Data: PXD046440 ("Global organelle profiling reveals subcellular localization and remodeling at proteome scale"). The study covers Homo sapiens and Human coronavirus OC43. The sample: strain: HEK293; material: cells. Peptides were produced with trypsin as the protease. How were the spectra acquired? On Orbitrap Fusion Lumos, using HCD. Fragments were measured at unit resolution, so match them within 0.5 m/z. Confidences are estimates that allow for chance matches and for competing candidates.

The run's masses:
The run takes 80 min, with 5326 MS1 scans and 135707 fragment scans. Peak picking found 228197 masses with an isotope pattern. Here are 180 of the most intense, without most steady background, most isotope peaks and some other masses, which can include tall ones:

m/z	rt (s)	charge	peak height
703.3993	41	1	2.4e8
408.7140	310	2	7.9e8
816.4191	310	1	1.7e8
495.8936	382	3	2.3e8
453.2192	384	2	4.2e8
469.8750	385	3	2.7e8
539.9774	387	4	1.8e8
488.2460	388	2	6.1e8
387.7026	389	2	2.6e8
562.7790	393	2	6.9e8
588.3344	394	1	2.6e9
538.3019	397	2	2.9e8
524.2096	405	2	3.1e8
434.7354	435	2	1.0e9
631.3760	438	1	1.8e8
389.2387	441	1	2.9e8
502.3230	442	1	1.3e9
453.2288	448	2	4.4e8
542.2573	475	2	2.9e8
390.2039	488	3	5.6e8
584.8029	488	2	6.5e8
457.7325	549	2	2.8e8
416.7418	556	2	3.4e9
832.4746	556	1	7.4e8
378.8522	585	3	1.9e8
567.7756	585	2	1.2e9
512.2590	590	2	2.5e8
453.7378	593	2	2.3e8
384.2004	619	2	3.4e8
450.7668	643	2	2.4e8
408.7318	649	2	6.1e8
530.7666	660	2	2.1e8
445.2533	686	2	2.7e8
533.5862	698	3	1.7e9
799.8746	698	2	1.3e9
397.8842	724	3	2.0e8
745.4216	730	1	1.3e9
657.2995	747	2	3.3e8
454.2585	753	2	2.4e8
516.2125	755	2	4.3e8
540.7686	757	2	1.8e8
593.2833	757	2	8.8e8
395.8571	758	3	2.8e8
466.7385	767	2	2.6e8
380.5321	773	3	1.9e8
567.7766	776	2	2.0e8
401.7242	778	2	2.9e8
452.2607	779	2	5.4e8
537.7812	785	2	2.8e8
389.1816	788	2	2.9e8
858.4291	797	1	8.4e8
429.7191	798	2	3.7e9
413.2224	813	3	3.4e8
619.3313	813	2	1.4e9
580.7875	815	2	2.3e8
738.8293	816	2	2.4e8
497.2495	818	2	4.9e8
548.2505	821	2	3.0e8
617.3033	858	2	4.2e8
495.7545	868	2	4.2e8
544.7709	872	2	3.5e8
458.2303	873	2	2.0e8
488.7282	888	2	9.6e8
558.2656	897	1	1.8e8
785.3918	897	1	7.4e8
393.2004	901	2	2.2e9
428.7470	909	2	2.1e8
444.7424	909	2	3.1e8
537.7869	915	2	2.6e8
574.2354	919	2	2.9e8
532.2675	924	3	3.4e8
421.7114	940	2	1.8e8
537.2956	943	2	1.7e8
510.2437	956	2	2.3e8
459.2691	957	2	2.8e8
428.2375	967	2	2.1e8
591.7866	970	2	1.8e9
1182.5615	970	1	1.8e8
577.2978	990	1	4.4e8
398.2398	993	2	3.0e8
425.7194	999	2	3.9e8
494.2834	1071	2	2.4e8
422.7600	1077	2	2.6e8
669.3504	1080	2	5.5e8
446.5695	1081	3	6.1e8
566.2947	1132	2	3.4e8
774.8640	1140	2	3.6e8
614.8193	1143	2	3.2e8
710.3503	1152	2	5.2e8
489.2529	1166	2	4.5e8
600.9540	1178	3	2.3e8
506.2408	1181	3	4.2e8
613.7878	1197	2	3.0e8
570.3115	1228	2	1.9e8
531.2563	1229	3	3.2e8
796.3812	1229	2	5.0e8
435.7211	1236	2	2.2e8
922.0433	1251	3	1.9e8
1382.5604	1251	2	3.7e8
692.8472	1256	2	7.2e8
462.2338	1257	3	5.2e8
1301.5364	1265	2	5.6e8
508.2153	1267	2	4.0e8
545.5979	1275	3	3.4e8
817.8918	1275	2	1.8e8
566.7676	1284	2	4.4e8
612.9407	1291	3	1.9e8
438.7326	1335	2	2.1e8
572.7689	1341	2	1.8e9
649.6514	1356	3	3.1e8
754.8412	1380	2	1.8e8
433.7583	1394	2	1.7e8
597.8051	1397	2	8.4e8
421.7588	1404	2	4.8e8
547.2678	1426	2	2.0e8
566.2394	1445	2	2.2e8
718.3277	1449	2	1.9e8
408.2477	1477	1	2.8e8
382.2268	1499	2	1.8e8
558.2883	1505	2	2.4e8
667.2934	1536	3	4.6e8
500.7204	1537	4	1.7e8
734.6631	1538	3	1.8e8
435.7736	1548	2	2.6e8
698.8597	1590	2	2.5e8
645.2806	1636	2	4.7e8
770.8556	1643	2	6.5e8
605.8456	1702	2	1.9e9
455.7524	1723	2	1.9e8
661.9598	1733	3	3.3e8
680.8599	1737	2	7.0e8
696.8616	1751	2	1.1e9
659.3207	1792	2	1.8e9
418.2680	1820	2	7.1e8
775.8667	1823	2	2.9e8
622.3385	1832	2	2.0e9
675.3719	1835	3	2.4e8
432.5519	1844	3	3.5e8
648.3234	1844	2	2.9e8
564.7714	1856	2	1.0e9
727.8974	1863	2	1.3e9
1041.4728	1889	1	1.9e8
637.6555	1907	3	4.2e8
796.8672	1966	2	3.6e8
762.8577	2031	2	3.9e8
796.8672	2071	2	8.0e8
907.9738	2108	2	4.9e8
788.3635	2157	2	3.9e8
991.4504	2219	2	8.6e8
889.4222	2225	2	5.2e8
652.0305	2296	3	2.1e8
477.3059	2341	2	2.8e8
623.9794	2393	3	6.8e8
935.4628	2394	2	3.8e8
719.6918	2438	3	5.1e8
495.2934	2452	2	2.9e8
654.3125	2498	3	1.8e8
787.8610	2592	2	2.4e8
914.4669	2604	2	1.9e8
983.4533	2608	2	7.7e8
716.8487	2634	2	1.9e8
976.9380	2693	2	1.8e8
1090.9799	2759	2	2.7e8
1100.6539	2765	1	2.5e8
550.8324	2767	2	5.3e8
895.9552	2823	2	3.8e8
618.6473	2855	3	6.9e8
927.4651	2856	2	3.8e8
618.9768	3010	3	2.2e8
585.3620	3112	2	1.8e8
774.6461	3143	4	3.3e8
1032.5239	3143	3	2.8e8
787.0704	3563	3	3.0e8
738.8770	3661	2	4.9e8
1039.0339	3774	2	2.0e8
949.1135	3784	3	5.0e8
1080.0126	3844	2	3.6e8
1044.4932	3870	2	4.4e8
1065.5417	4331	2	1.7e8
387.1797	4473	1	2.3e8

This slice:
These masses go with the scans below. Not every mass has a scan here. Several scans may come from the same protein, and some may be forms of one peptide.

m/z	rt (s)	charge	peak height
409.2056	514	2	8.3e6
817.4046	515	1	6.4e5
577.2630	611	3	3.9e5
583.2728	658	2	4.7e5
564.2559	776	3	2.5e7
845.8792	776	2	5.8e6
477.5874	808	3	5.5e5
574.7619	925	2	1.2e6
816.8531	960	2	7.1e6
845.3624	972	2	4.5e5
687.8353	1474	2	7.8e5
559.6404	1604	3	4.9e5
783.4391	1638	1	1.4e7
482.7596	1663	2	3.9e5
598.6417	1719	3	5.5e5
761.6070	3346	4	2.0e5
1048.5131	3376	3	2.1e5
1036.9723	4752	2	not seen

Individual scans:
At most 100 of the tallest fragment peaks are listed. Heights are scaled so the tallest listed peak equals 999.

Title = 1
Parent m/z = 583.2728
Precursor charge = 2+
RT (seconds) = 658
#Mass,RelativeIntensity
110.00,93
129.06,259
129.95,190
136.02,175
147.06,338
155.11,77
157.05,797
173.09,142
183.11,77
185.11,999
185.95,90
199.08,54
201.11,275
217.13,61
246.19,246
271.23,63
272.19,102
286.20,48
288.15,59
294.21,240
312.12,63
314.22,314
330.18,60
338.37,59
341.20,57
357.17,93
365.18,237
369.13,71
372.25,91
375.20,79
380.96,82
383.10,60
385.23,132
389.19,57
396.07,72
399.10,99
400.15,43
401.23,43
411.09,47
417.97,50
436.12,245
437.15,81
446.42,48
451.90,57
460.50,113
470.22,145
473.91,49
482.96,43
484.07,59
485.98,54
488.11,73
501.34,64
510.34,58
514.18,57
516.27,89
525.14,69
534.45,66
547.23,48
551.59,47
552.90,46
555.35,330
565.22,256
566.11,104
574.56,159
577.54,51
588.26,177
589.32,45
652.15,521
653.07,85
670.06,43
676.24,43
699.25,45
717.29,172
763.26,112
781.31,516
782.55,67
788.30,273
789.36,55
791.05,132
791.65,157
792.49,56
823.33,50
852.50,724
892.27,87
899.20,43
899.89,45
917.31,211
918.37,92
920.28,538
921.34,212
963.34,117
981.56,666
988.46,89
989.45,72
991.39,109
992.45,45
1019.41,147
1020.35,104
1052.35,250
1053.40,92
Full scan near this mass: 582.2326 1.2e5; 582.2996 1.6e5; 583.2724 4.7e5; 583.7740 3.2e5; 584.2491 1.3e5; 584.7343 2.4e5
Ion assignments:
147.06	y1+ +K
294.21	y2+ +M(ox)
365.18	y3+ +A
436.12	y4+ +A
565.22	y5+ +E
652.15	y6+ +S
781.31	y7+ +E
852.50	y8+ +A
981.56	y9+ +E
1052.35	y10+ +A
185.11	b2+ +LA
314.22	b3+ +E
385.23	b4+ +A
514.18	b5+ +E
1019.41	b10+
129.06	y1-H2O+
547.23	y5-H2O+
763.26	y7-H2O+
963.34	y9-H2O+
157.05	a2+
286.20	a3+
357.17	a4+
574.56	prec-H2O++
437.15	y4+ M+1
566.11	y5+ M+1
653.07	y6+ M+1
1020.35	b10+ M+1
1053.40	y10+ M+1
Peptide matches: {"LAEAESEAAM(ox)K": 0.99}
Source protein: Iron-sulfur cluster co-chaperone protein HscB (HSCB, Q8IWL3)

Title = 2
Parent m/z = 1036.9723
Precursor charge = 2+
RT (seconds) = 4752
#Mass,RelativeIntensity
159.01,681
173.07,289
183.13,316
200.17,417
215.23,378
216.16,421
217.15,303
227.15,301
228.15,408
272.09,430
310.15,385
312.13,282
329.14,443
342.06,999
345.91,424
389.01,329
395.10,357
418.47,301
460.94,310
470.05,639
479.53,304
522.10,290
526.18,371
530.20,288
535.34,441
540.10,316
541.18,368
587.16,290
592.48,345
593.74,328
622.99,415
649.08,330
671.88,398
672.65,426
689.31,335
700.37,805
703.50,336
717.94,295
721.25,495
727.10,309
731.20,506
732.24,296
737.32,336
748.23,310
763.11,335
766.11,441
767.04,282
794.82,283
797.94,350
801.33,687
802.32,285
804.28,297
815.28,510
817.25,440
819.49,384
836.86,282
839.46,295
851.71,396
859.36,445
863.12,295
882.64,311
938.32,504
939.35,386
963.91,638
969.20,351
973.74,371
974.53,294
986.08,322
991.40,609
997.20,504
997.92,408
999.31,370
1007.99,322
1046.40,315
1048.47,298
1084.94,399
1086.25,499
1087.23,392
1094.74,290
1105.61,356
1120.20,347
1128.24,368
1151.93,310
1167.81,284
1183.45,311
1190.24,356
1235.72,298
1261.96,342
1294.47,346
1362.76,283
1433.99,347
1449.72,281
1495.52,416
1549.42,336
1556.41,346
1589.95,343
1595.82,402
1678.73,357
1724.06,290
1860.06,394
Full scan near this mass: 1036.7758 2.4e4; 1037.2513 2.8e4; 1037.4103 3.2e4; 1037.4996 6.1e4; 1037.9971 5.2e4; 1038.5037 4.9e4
Ion assignments: none made
Peptide matches: no reliable match

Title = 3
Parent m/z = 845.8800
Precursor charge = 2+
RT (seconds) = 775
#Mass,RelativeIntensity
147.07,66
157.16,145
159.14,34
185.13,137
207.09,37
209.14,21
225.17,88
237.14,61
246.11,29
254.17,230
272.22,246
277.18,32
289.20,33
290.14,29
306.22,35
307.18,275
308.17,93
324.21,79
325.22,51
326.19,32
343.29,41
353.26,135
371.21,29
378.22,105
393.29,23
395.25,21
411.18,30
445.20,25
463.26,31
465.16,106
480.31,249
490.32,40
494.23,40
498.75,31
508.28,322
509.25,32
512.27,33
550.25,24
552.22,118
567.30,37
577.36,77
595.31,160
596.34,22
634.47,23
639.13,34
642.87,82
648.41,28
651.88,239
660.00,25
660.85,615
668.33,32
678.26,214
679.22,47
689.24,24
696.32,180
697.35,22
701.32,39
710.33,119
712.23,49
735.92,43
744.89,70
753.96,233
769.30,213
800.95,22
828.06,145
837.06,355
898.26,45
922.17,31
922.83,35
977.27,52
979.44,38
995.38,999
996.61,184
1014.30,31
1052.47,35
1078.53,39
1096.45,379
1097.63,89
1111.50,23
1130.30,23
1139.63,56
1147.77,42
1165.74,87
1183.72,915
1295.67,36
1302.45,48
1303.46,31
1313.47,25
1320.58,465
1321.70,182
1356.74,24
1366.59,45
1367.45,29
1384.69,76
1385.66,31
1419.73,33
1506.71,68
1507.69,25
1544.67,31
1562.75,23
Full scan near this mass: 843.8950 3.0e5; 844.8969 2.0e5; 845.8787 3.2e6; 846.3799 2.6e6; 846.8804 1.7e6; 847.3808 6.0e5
Ion assignments:
147.07	y1+ +K
307.18	y2+ +C(cam)
378.22	y3+ +A
465.16	y4+ +S
552.22	y5+ +S
712.23	y6+ +C(cam)
769.30	y7+ +G
898.26	y8+ +E
995.38	y9+ +P
1096.45	y10+ +T
1183.72	y11+ +S
1320.58	y12+ +H
660.85	y12++
1419.73	y13+ +V
710.33	y13++
1506.71	y14+ +S
753.96	y14++
185.13	b2+ +AI
272.22	b3+ +S
371.21	b4+ +V
508.28	b5+ +H
595.31	b6+ +S
696.32	b7+ +T
979.44	b10+ +PEG
1139.63	b11+ +C(cam)
1313.47	b13+ +SS
1384.69	b14+ +A
1544.67	b15+ +C(cam)
289.20	y2-H2O+
1078.53	y10-H2O+
1302.45	y12-H2O+
651.88	y12-H2O++
254.17	b3-H2O+
353.26	b4-H2O+
490.32	b5-H2O+
577.36	b6-H2O+
678.26	b7-H2O+
1295.67	b13-H2O+
1366.59	b14-H2O+
157.16	a2+
343.29	a4+
480.31	a5+
567.30	a6+
668.33	a7+
1111.50	a11+
837.06	prec-H2O++
509.25	b5+ M+1
596.34	b6+ M+1
679.22	b7-H2O+ M+1
697.35	b7+ M+1
1097.63	y10+ M+1
1321.70	y12+ M+1
1367.45	b14-H2O+ M+1
1385.66	b14+ M+1
1507.69	y14+ M+1
Peptide matches: {"AISVHSTPEGC(cam)SSAC(cam)K": 0.99}
Source protein: Insulin-like growth factor 2 mRNA-binding protein 1 (IGF2BP1, Q9NZI8)

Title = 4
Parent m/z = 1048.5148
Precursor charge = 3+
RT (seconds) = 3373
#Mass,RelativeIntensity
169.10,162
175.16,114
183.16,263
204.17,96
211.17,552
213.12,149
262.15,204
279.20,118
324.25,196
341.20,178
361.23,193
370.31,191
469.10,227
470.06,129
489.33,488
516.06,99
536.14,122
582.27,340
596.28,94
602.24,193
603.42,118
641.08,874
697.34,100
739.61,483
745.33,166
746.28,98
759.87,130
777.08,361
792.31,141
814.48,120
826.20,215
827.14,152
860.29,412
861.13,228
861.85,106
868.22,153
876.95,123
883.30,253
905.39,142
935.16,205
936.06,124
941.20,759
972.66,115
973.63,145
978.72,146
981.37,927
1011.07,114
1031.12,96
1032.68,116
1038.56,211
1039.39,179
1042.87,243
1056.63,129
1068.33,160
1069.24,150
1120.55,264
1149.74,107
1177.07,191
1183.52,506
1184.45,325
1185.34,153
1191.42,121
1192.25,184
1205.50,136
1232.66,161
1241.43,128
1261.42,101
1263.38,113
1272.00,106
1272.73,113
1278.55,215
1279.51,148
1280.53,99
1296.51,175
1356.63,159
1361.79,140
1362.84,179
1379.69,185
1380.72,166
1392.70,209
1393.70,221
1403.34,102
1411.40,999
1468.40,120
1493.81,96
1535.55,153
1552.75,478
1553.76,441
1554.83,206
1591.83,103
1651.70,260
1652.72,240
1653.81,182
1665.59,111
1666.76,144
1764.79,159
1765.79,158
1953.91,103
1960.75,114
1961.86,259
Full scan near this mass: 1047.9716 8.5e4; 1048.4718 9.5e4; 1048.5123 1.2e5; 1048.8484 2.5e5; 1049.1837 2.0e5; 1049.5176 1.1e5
Ion assignments:
175.16	y1+ +R
262.15	y2+ +S
361.23	y3+ +V
489.33	y4+ +Q
602.24	y5+ +I
739.61	y6+ +H
370.31	y6++
1191.42	y9+ +C(cam)YE
596.28	y9++
1278.55	y10+ +S
1392.70	y11+ +N
1552.75	y12+ +C(cam)
777.08	y12++
1651.70	y13+ +V
1764.79	y14+ +L
883.30	y14++
981.37	y16++ +PV
1038.56	y17++ +D
941.20	y23+++
978.72	y24+++ +I
1011.07	y25+++ +P
211.17	b2+ +LP
324.25	b3+ +I
792.31	b7+
905.39	b8+ +L
1183.52	b10+ +YD
641.08	b11++ +P
1379.69	b12+ +V
1591.83	b14+ +LV
876.95	b15++ +C(cam)
1272.00	b21++
1361.79	b12-H2O+
183.16	a2+
1042.87	prec-H2O+++
1184.45	b10+ M+1
1279.51	y10+ M+1
1380.72	b12+ M+1
1393.70	y11+ M+1
1553.76	y12+ M+1
1652.72	y13+ M+1
1765.79	y14+ M+1
Peptide matches: {"LPIPDQQLYDPVLVC(cam)NSC(cam)YEHIQVSR": 0.99}
Source protein: Phosphatidylinositol-3,5-bisphosphate 3-phosphatase MTMR4 (MTMR4, Q9NYA4)

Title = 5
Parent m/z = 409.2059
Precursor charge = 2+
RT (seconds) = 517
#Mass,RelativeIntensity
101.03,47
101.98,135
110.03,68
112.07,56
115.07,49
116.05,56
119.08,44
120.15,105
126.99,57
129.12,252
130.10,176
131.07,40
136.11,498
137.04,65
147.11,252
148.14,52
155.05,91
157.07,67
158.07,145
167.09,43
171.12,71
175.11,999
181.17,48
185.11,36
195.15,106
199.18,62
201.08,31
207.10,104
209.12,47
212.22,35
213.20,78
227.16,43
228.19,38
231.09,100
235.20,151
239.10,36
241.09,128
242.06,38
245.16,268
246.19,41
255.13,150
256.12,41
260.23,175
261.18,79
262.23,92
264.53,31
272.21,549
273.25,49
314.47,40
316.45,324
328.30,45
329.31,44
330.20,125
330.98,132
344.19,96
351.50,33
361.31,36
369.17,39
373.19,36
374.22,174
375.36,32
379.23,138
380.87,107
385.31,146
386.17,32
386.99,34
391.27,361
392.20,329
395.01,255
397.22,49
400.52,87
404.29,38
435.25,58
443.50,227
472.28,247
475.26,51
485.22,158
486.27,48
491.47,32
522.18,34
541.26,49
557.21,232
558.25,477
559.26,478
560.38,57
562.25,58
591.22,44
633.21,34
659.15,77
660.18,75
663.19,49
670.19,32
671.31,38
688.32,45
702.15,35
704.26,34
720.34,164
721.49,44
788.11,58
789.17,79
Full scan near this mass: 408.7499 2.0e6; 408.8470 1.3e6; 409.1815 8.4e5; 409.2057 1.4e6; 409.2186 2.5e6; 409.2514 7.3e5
Ion assignments:
175.11	y1+ +R
272.21	y2+ +P
385.31	y3+ +I
472.28	y4+ +S
559.26	y5+ +S
688.32	y6+ +E
157.07	y1-H2O+
158.07	y1-NH3+
255.13	y2-NH3+
541.26	y5-H2O+
671.31	y6-NH3+
241.09	b2-H2O+
101.98	a1+
231.09	a2+
386.17	y3+ M+1
560.38	y5+ M+1
Peptide matches: {"EESSIPR": 0.98}
Source protein: Holocytochrome c-type synthase (HCCS, P53701)

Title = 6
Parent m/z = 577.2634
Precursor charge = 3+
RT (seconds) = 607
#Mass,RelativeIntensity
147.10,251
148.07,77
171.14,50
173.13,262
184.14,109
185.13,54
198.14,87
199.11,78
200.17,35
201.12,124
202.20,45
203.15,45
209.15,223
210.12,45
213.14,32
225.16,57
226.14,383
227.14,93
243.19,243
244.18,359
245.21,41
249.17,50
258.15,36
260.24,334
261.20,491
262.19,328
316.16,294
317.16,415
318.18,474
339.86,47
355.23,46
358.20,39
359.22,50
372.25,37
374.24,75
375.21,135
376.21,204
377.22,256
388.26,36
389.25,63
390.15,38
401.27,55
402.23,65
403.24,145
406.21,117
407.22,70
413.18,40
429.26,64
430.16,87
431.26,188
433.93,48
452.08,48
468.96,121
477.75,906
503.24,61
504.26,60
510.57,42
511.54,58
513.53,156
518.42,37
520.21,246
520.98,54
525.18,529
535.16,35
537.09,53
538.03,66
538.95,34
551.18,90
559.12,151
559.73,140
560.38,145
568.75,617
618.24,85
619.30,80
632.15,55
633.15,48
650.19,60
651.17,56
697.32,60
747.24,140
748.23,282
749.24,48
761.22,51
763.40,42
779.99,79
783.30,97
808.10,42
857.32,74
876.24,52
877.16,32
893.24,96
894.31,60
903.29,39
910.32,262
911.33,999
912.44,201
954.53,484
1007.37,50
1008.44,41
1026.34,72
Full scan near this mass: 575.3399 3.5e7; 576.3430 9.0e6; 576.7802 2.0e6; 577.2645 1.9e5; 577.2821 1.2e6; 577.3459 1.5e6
Ion assignments:
147.10	y1+ +K
244.18	y2+ +P
359.22	y3+ +D
632.15	y6+ +GSE
761.22	y7+ +E
1026.34	y10+ +PPA
318.18	b3+ +ETS
226.14	y2-H2O+
213.14	b2-H2O+
203.15	a2+
783.30	b7-H2O+ or b15-H2O++
Peptide matches: {"ETSEEKPPAEGSEDPK": 0.95}
Source protein: Testis-expressed protein 2 (TEX2, Q8IWB9)

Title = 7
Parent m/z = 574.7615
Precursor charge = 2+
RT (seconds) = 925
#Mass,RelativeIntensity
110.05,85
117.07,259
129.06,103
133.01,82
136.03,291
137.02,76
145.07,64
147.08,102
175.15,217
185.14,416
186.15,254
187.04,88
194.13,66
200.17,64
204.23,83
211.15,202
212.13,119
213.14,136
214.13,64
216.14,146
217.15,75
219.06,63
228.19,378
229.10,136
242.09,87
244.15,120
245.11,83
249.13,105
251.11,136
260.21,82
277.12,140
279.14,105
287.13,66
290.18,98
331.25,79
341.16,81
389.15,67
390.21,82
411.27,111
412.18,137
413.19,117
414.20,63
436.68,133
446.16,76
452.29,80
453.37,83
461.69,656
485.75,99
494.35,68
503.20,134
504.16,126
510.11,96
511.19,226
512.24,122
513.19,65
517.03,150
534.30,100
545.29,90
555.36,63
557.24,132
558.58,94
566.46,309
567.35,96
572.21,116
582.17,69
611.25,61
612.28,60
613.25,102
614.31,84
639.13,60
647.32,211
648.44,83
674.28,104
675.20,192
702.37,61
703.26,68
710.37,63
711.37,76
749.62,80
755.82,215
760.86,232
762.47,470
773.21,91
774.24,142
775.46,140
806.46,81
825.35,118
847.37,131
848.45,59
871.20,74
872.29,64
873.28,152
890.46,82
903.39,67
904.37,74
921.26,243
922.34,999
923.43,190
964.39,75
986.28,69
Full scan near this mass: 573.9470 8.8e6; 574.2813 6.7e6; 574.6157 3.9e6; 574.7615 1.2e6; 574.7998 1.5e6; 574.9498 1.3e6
Ion assignments: none made
Peptide matches: none found

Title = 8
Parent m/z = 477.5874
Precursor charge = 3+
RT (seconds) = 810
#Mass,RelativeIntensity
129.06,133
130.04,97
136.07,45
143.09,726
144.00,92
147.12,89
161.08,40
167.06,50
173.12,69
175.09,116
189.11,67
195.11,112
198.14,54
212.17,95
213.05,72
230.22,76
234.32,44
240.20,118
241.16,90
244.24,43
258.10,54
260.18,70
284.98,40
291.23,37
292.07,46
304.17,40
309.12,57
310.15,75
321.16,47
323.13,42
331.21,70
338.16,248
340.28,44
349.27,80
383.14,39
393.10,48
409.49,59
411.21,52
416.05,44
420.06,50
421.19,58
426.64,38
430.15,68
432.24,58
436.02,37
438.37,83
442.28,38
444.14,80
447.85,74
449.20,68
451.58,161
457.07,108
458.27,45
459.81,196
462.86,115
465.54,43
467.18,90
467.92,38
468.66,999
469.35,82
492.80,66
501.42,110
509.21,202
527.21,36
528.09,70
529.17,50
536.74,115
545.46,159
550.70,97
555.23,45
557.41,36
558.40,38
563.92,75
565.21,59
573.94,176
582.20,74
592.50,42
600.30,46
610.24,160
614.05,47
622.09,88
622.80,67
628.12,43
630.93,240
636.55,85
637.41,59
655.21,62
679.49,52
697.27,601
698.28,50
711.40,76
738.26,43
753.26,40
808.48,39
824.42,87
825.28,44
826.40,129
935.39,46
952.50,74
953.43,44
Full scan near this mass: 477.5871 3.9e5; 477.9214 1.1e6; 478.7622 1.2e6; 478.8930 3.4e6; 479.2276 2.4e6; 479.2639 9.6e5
Ion assignments:
147.12	y1+ +K
260.18	y2+ +L
331.21	y3+ +A
711.40	y6+ +ENH
824.42	y7+ +L
952.50	y8+ +Q
545.46	y9++ +H
573.94	y10++ +G
630.93	y11++ +N
240.20	b4++
550.70	b9++
129.06	y1-H2O+
143.09	a1+
468.66	y4+ or y8-NH3++
825.28	y7+ M+1
953.43	y8+ M+1
Peptide matches: {"(cam)-LNGHQLENHALK": 0.90}
Source protein: Insulin-like growth factor 2 mRNA-binding protein 1 (IGF2BP1, Q9NZI8)

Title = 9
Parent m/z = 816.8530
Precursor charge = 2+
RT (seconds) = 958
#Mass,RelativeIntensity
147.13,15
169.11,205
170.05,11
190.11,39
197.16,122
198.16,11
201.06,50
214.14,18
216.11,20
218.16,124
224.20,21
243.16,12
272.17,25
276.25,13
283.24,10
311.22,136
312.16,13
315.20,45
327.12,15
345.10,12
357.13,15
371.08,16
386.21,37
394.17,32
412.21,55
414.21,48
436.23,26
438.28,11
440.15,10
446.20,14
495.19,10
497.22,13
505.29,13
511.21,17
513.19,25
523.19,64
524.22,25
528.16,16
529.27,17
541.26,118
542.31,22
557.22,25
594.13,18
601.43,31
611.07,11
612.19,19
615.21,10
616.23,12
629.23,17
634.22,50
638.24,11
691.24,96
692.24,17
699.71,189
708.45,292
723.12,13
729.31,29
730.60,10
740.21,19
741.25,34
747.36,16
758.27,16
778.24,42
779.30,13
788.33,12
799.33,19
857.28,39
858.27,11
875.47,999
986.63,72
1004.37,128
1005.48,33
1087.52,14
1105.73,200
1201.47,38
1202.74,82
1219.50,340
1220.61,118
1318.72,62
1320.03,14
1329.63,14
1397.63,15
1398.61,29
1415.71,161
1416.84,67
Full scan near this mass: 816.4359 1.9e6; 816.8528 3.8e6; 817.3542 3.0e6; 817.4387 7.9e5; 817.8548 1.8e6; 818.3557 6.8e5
Ion assignments:
436.23	y3+ +C(cam)EK
634.22	y5+ +PT
691.24	y6+ +G
778.24	y7+ +S
875.47	y8+ +P
1004.37	y9+ +E
1105.73	y10+ +T
1219.50	y11+ +N
1318.72	y12+ +V
1415.71	y13+ +P
708.45	y13++
218.16	b2+ +GC(cam)
315.20	b3+ +P
414.21	b4+ +V
857.28	y8-H2O+
986.63	y9-H2O+
1201.47	y11-H2O+
1398.61	y13-NH3+
201.06	b2-NH3+
741.25	b7-NH3+
190.11	a2+
386.21	a4+
692.24	y6+ M+1
779.30	y7+ M+1
858.27	y8-H2O+ M+1
1005.48	y9+ M+1
1220.61	y11+ M+1
1416.84	y13+ M+1
Peptide matches: {"GC(cam)PVNTEPSGPTC(cam)EK": 0.99}
Source protein: Holocytochrome c-type synthase (HCCS, P53701)

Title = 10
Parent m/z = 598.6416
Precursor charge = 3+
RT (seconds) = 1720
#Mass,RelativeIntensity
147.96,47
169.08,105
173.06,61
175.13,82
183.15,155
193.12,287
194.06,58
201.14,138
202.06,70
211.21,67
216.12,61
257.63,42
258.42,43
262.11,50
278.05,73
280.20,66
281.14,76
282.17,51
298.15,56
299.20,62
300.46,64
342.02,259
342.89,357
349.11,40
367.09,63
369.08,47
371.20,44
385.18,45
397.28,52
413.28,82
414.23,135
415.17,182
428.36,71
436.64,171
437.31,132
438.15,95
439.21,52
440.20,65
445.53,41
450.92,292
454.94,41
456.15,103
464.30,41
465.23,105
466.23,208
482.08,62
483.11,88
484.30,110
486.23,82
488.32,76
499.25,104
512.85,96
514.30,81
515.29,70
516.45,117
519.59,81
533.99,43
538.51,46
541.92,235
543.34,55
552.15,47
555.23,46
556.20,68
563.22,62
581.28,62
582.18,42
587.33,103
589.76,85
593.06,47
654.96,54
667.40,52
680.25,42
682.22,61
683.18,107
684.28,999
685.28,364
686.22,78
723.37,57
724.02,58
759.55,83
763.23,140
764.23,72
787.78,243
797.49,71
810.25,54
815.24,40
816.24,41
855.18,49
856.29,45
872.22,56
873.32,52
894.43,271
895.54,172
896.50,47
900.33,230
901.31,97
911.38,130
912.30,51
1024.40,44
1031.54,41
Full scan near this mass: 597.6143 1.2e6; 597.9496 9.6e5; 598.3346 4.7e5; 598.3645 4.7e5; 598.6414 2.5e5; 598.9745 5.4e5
Ion assignments:
175.13	y1+ +R
488.32	y4+ +ALE
587.33	y5+ +V
684.28	y6+ +P
342.89	y6++
797.49	y7+ +L
894.43	y8+ +P
1031.54	y9+ +H
516.45	y9++
654.96	y11++ +NY
723.37	y12++ +H
787.78	y14++ +GA
278.05	b2+ +(cam)-YG
349.11	b3+ +A
486.23	b4+ +H
763.23	b6+ +NY
900.33	b7+ +H
450.92	b7++
499.25	b8++ +P
193.12	a1+
685.28	y6+ M+1
764.23	b6+ M+1
895.54	y8+ M+1
901.31	b7+ M+1
Peptide matches: {"(cam)-YGAHNYHPLPVALER": 0.75}
Source protein: Ornithine aminotransferase, mitochondrial (OAT, P04181), if the peptide is right

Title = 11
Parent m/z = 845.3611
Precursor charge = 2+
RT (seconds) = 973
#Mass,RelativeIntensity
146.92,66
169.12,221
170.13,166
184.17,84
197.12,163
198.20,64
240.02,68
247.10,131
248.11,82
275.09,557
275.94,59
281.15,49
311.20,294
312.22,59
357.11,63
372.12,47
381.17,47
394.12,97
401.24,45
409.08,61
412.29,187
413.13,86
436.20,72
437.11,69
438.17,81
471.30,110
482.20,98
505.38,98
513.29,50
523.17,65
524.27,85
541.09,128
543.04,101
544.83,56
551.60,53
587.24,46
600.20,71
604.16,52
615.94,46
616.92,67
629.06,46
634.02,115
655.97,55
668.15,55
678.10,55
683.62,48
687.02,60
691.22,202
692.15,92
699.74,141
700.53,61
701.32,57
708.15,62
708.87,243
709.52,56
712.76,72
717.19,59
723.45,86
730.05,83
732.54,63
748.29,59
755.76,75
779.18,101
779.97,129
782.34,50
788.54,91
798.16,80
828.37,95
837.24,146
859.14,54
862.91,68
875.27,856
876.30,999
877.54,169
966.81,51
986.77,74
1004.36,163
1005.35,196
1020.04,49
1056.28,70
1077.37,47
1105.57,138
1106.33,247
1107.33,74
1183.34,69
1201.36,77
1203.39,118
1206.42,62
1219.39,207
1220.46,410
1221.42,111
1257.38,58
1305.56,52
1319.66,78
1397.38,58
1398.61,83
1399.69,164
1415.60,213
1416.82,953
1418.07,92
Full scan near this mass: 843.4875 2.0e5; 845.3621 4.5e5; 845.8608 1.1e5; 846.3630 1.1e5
Against scan 9, this peptide measures about 57.02 Da heavier. The peaks in common include scan 9's y3+, y5+, y6+, y8+, y9+, y10+, y11+ and y13+. Shifted by that mass: that scan's b2+ to 275.09, b3+ to 372.12, b4+ to 471.30.
Ion assignments:
146.92	y1+ +K
436.20	y3+ +C(cam)E
634.02	y5+ +PT
691.22	y6+ +G
875.27	y8+ +PS
438.17	y8++
1004.36	y9+ +E
1105.57	y10+ +T
1219.39	y11+ +N
1415.60	y13+ +PV
788.54	y14++ +C(cam)
275.09	b2+ +(cam)-GC(cam)
372.12	b3+ +P
471.30	b4+ +V
1056.28	b10+
1201.36	y11-H2O+
1398.61	y13-NH3+
668.15	b6-H2O+
798.16	b7-NH3+
247.10	a2+
692.15	y6+ M+1
Peptide matches: {"(cam)-GC(cam)PVNTEPSGPTC(cam)EK": 0.90}
Source protein: Holocytochrome c-type synthase (HCCS, P53701)

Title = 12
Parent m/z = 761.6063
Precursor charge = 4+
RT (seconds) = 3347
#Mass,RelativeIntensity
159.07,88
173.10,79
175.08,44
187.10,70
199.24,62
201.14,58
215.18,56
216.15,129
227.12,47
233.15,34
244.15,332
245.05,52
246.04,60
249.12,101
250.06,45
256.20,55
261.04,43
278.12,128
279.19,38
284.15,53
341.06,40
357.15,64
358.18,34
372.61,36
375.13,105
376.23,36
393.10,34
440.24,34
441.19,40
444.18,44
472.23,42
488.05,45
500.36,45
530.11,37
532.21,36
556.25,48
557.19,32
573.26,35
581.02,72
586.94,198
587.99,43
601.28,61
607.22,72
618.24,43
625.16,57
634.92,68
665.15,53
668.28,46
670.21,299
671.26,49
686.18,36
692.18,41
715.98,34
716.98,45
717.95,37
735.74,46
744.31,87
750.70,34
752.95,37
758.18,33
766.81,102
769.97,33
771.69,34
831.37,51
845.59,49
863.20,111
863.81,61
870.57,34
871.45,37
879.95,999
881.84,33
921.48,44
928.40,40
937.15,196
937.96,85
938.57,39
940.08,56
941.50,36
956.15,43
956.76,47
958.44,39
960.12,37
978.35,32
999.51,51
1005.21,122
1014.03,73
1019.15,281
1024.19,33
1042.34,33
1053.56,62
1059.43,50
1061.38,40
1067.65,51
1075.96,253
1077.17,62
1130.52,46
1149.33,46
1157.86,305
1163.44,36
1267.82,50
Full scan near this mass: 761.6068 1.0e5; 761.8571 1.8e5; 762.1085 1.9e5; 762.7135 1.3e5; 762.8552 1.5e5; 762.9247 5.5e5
Ion assignments:
175.08	y1+ +R
607.22	y5+
744.31	y6+ +H
958.44	y8+ +LT
1059.43	y9+ +T
1130.52	y10+ +A
766.81	y13++ +TYH
586.94	y15+++ +PE
937.15	y16++ +D
1075.96	y18++ +NY
244.15	b2+ +GW
375.13	b3+ +M
618.24	b5+ +NE
216.15	a2+
879.95	y15++ or b14-H2O++
159.07	imm(W)
376.23	b3+ M+1
Peptide matches: {"GWMNEIYNYDPETYHATLTHSVFVR": 0.99}
Source protein: Testis-expressed protein 2 (TEX2, Q8IWB9)

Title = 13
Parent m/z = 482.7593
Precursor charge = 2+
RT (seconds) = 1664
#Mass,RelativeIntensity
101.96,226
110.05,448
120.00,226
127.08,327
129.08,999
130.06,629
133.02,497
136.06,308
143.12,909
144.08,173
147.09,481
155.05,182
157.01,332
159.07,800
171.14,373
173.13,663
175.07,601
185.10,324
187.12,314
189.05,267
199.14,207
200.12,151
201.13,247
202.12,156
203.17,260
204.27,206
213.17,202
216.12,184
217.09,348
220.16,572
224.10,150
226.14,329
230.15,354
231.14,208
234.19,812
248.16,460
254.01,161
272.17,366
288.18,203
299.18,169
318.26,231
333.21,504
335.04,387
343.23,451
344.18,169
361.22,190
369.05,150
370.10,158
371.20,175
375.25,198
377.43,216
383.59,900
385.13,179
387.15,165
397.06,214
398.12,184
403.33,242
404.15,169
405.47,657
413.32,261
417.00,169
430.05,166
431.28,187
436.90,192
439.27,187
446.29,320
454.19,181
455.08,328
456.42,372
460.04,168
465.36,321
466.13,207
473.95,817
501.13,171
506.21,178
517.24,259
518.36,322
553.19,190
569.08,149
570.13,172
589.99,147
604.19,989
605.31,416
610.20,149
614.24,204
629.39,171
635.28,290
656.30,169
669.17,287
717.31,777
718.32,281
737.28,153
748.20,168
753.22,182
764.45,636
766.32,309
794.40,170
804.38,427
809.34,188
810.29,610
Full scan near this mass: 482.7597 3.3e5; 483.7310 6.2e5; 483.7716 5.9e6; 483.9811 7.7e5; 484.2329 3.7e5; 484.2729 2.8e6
Ion assignments:
147.09	y1+ +K
234.19	y2+ +S
446.29	y4+ +LV
517.24	y5+ +A
604.19	y6+ +S
717.31	y7+ +L
804.38	y8+ +S
248.16	b2+ +C(cam)S
361.22	b3+ +L
129.08	y1-H2O+
216.12	y2-H2O+
501.13	b5-H2O+
614.24	b6-H2O+
133.02	a1+
220.16	a2+
333.21	y3+ or a3+
473.95	prec-H2O++
605.31	y6+ M+1
718.32	y7+ M+1
Peptide matches: {"C(cam)SLSALVSK": 0.99}
Source protein: Testis-expressed protein 2 (TEX2, Q8IWB9)

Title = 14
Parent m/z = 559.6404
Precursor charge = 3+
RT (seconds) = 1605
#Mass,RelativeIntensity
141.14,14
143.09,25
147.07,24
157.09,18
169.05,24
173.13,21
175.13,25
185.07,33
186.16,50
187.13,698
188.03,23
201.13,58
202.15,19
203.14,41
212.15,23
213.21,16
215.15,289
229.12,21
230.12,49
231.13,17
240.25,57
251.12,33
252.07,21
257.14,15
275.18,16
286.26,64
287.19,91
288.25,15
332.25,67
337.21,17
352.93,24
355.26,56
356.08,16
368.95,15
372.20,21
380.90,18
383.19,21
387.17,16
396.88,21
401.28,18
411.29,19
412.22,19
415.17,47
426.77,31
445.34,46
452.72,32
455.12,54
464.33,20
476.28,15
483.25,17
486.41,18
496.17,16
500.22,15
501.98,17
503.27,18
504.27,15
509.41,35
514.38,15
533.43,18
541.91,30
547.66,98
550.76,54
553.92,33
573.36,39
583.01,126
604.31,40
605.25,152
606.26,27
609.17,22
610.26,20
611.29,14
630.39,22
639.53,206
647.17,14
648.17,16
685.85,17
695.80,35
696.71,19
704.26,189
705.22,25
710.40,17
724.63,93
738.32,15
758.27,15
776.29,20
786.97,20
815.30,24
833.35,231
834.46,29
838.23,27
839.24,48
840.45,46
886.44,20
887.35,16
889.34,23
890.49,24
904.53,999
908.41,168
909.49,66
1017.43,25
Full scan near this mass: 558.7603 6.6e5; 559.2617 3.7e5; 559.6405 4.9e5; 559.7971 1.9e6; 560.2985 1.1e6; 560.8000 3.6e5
Ion assignments:
175.13	y1+ +R
573.36	y5+
908.41	y8+ +PTH
547.66	y9++ +K(cam)
583.01	y10++ +A
639.53	y11++ +L
724.63	y13++ +GL
230.12	b2+ +DN
287.19	b3+ +G
909.49	y8+ M+1
Peptide matches: {"DNGLLAK(cam)PTHGDIIR": 0.90}
Source protein: Ornithine aminotransferase, mitochondrial (OAT, P04181)

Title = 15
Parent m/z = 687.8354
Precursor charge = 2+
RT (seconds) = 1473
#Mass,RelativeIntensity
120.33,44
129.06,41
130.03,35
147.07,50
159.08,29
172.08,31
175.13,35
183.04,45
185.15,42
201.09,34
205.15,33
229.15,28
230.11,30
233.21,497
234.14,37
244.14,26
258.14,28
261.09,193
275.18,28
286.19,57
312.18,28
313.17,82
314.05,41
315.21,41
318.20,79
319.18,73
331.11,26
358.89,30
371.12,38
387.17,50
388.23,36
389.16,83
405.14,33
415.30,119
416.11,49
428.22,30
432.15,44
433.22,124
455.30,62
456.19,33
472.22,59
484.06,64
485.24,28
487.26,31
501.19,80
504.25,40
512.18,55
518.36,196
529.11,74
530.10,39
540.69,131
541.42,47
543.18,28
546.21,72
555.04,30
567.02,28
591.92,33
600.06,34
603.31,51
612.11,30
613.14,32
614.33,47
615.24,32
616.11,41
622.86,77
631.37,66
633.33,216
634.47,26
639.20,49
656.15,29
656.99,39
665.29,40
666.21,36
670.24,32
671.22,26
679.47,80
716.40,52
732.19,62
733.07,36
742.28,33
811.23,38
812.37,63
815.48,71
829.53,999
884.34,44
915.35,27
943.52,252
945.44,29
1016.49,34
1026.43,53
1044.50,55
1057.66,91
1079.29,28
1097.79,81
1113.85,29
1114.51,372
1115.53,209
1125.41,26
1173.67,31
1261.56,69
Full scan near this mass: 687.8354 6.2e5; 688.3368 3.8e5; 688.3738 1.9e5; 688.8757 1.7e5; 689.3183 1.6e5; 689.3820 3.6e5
Ion assignments:
147.07	y1+ +K
275.18	y3+ +GA
389.16	y4+ +N
518.36	y5+ +E
633.33	y6+ +D
829.53	y8+ +PV
943.52	y9+ +N
1057.66	y10+ +N
1114.51	y11+ +G
1261.56	y12+ +F
261.09	b2+ +IF
318.20	b3+ +G
432.15	b4+ +N
546.21	b5+ +N
742.28	b7+ +PV
201.09	y2-NH3+
258.14	y3-NH3+
501.19	y5-NH3+
812.37	y8-NH3+
233.21	a2+
415.30	b4-NH3+ or y8++
634.47	y6+ M+1
1115.53	y11+ M+1
Peptide matches: {"IFGNNPVDENGAK": 0.99}
Source protein: Mitochondrial import inner membrane translocase subunit TIM50 (TIMM50, Q3ZCQ8)

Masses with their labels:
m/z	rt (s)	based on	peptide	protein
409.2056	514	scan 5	EESSIPR	HCCS
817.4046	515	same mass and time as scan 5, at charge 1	EESSIPR	HCCS
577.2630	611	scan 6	ETSEEKPPAEGSEDPK	TEX2
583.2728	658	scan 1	LAEAESEAAM(ox)K	HSCB
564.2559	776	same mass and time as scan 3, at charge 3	AISVHSTPEGC(cam)SSAC(cam)K	IGF2BP1
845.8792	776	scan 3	AISVHSTPEGC(cam)SSAC(cam)K	IGF2BP1
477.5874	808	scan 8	(cam)-LNGHQLENHALK	IGF2BP1
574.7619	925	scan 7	unknown	-
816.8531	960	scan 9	GC(cam)PVNTEPSGPTC(cam)EK	HCCS
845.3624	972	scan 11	(cam)-GC(cam)PVNTEPSGPTC(cam)EK	HCCS
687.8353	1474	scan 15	IFGNNPVDENGAK	TIMM50
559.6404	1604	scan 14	DNGLLAK(cam)PTHGDIIR	OAT
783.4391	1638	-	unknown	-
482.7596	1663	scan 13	C(cam)SLSALVSK	TEX2
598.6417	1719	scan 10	(cam)-YGAHNYHPLPVALER (uncertain)	OAT, if the peptide is right
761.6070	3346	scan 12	GWMNEIYNYDPETYHATLTHSVFVR	TEX2
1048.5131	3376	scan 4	LPIPDQQLYDPVLVC(cam)NSC(cam)YEHIQVSR	MTMR4
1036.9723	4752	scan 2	unknown	-

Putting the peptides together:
- Scans 3 and 8: 2 peptides of Insulin-like growth factor 2 mRNA-binding protein 1 (IGF2BP1, Q9NZI8). These scans cover residues 139-150 and 243-258 of its 577 residues.
- Scans 5, 9 and 11: 2 peptides of Holocytochrome c-type synthase (HCCS, P53701). These scans cover residues 34-48 and 105-111 of its 268 residues.
- Scans 6, 12 and 13: 3 peptides of Testis-expressed protein 2 (TEX2, Q8IWB9). These scans cover residues 405-413, 549-573 and 654-669 of its 1127 residues.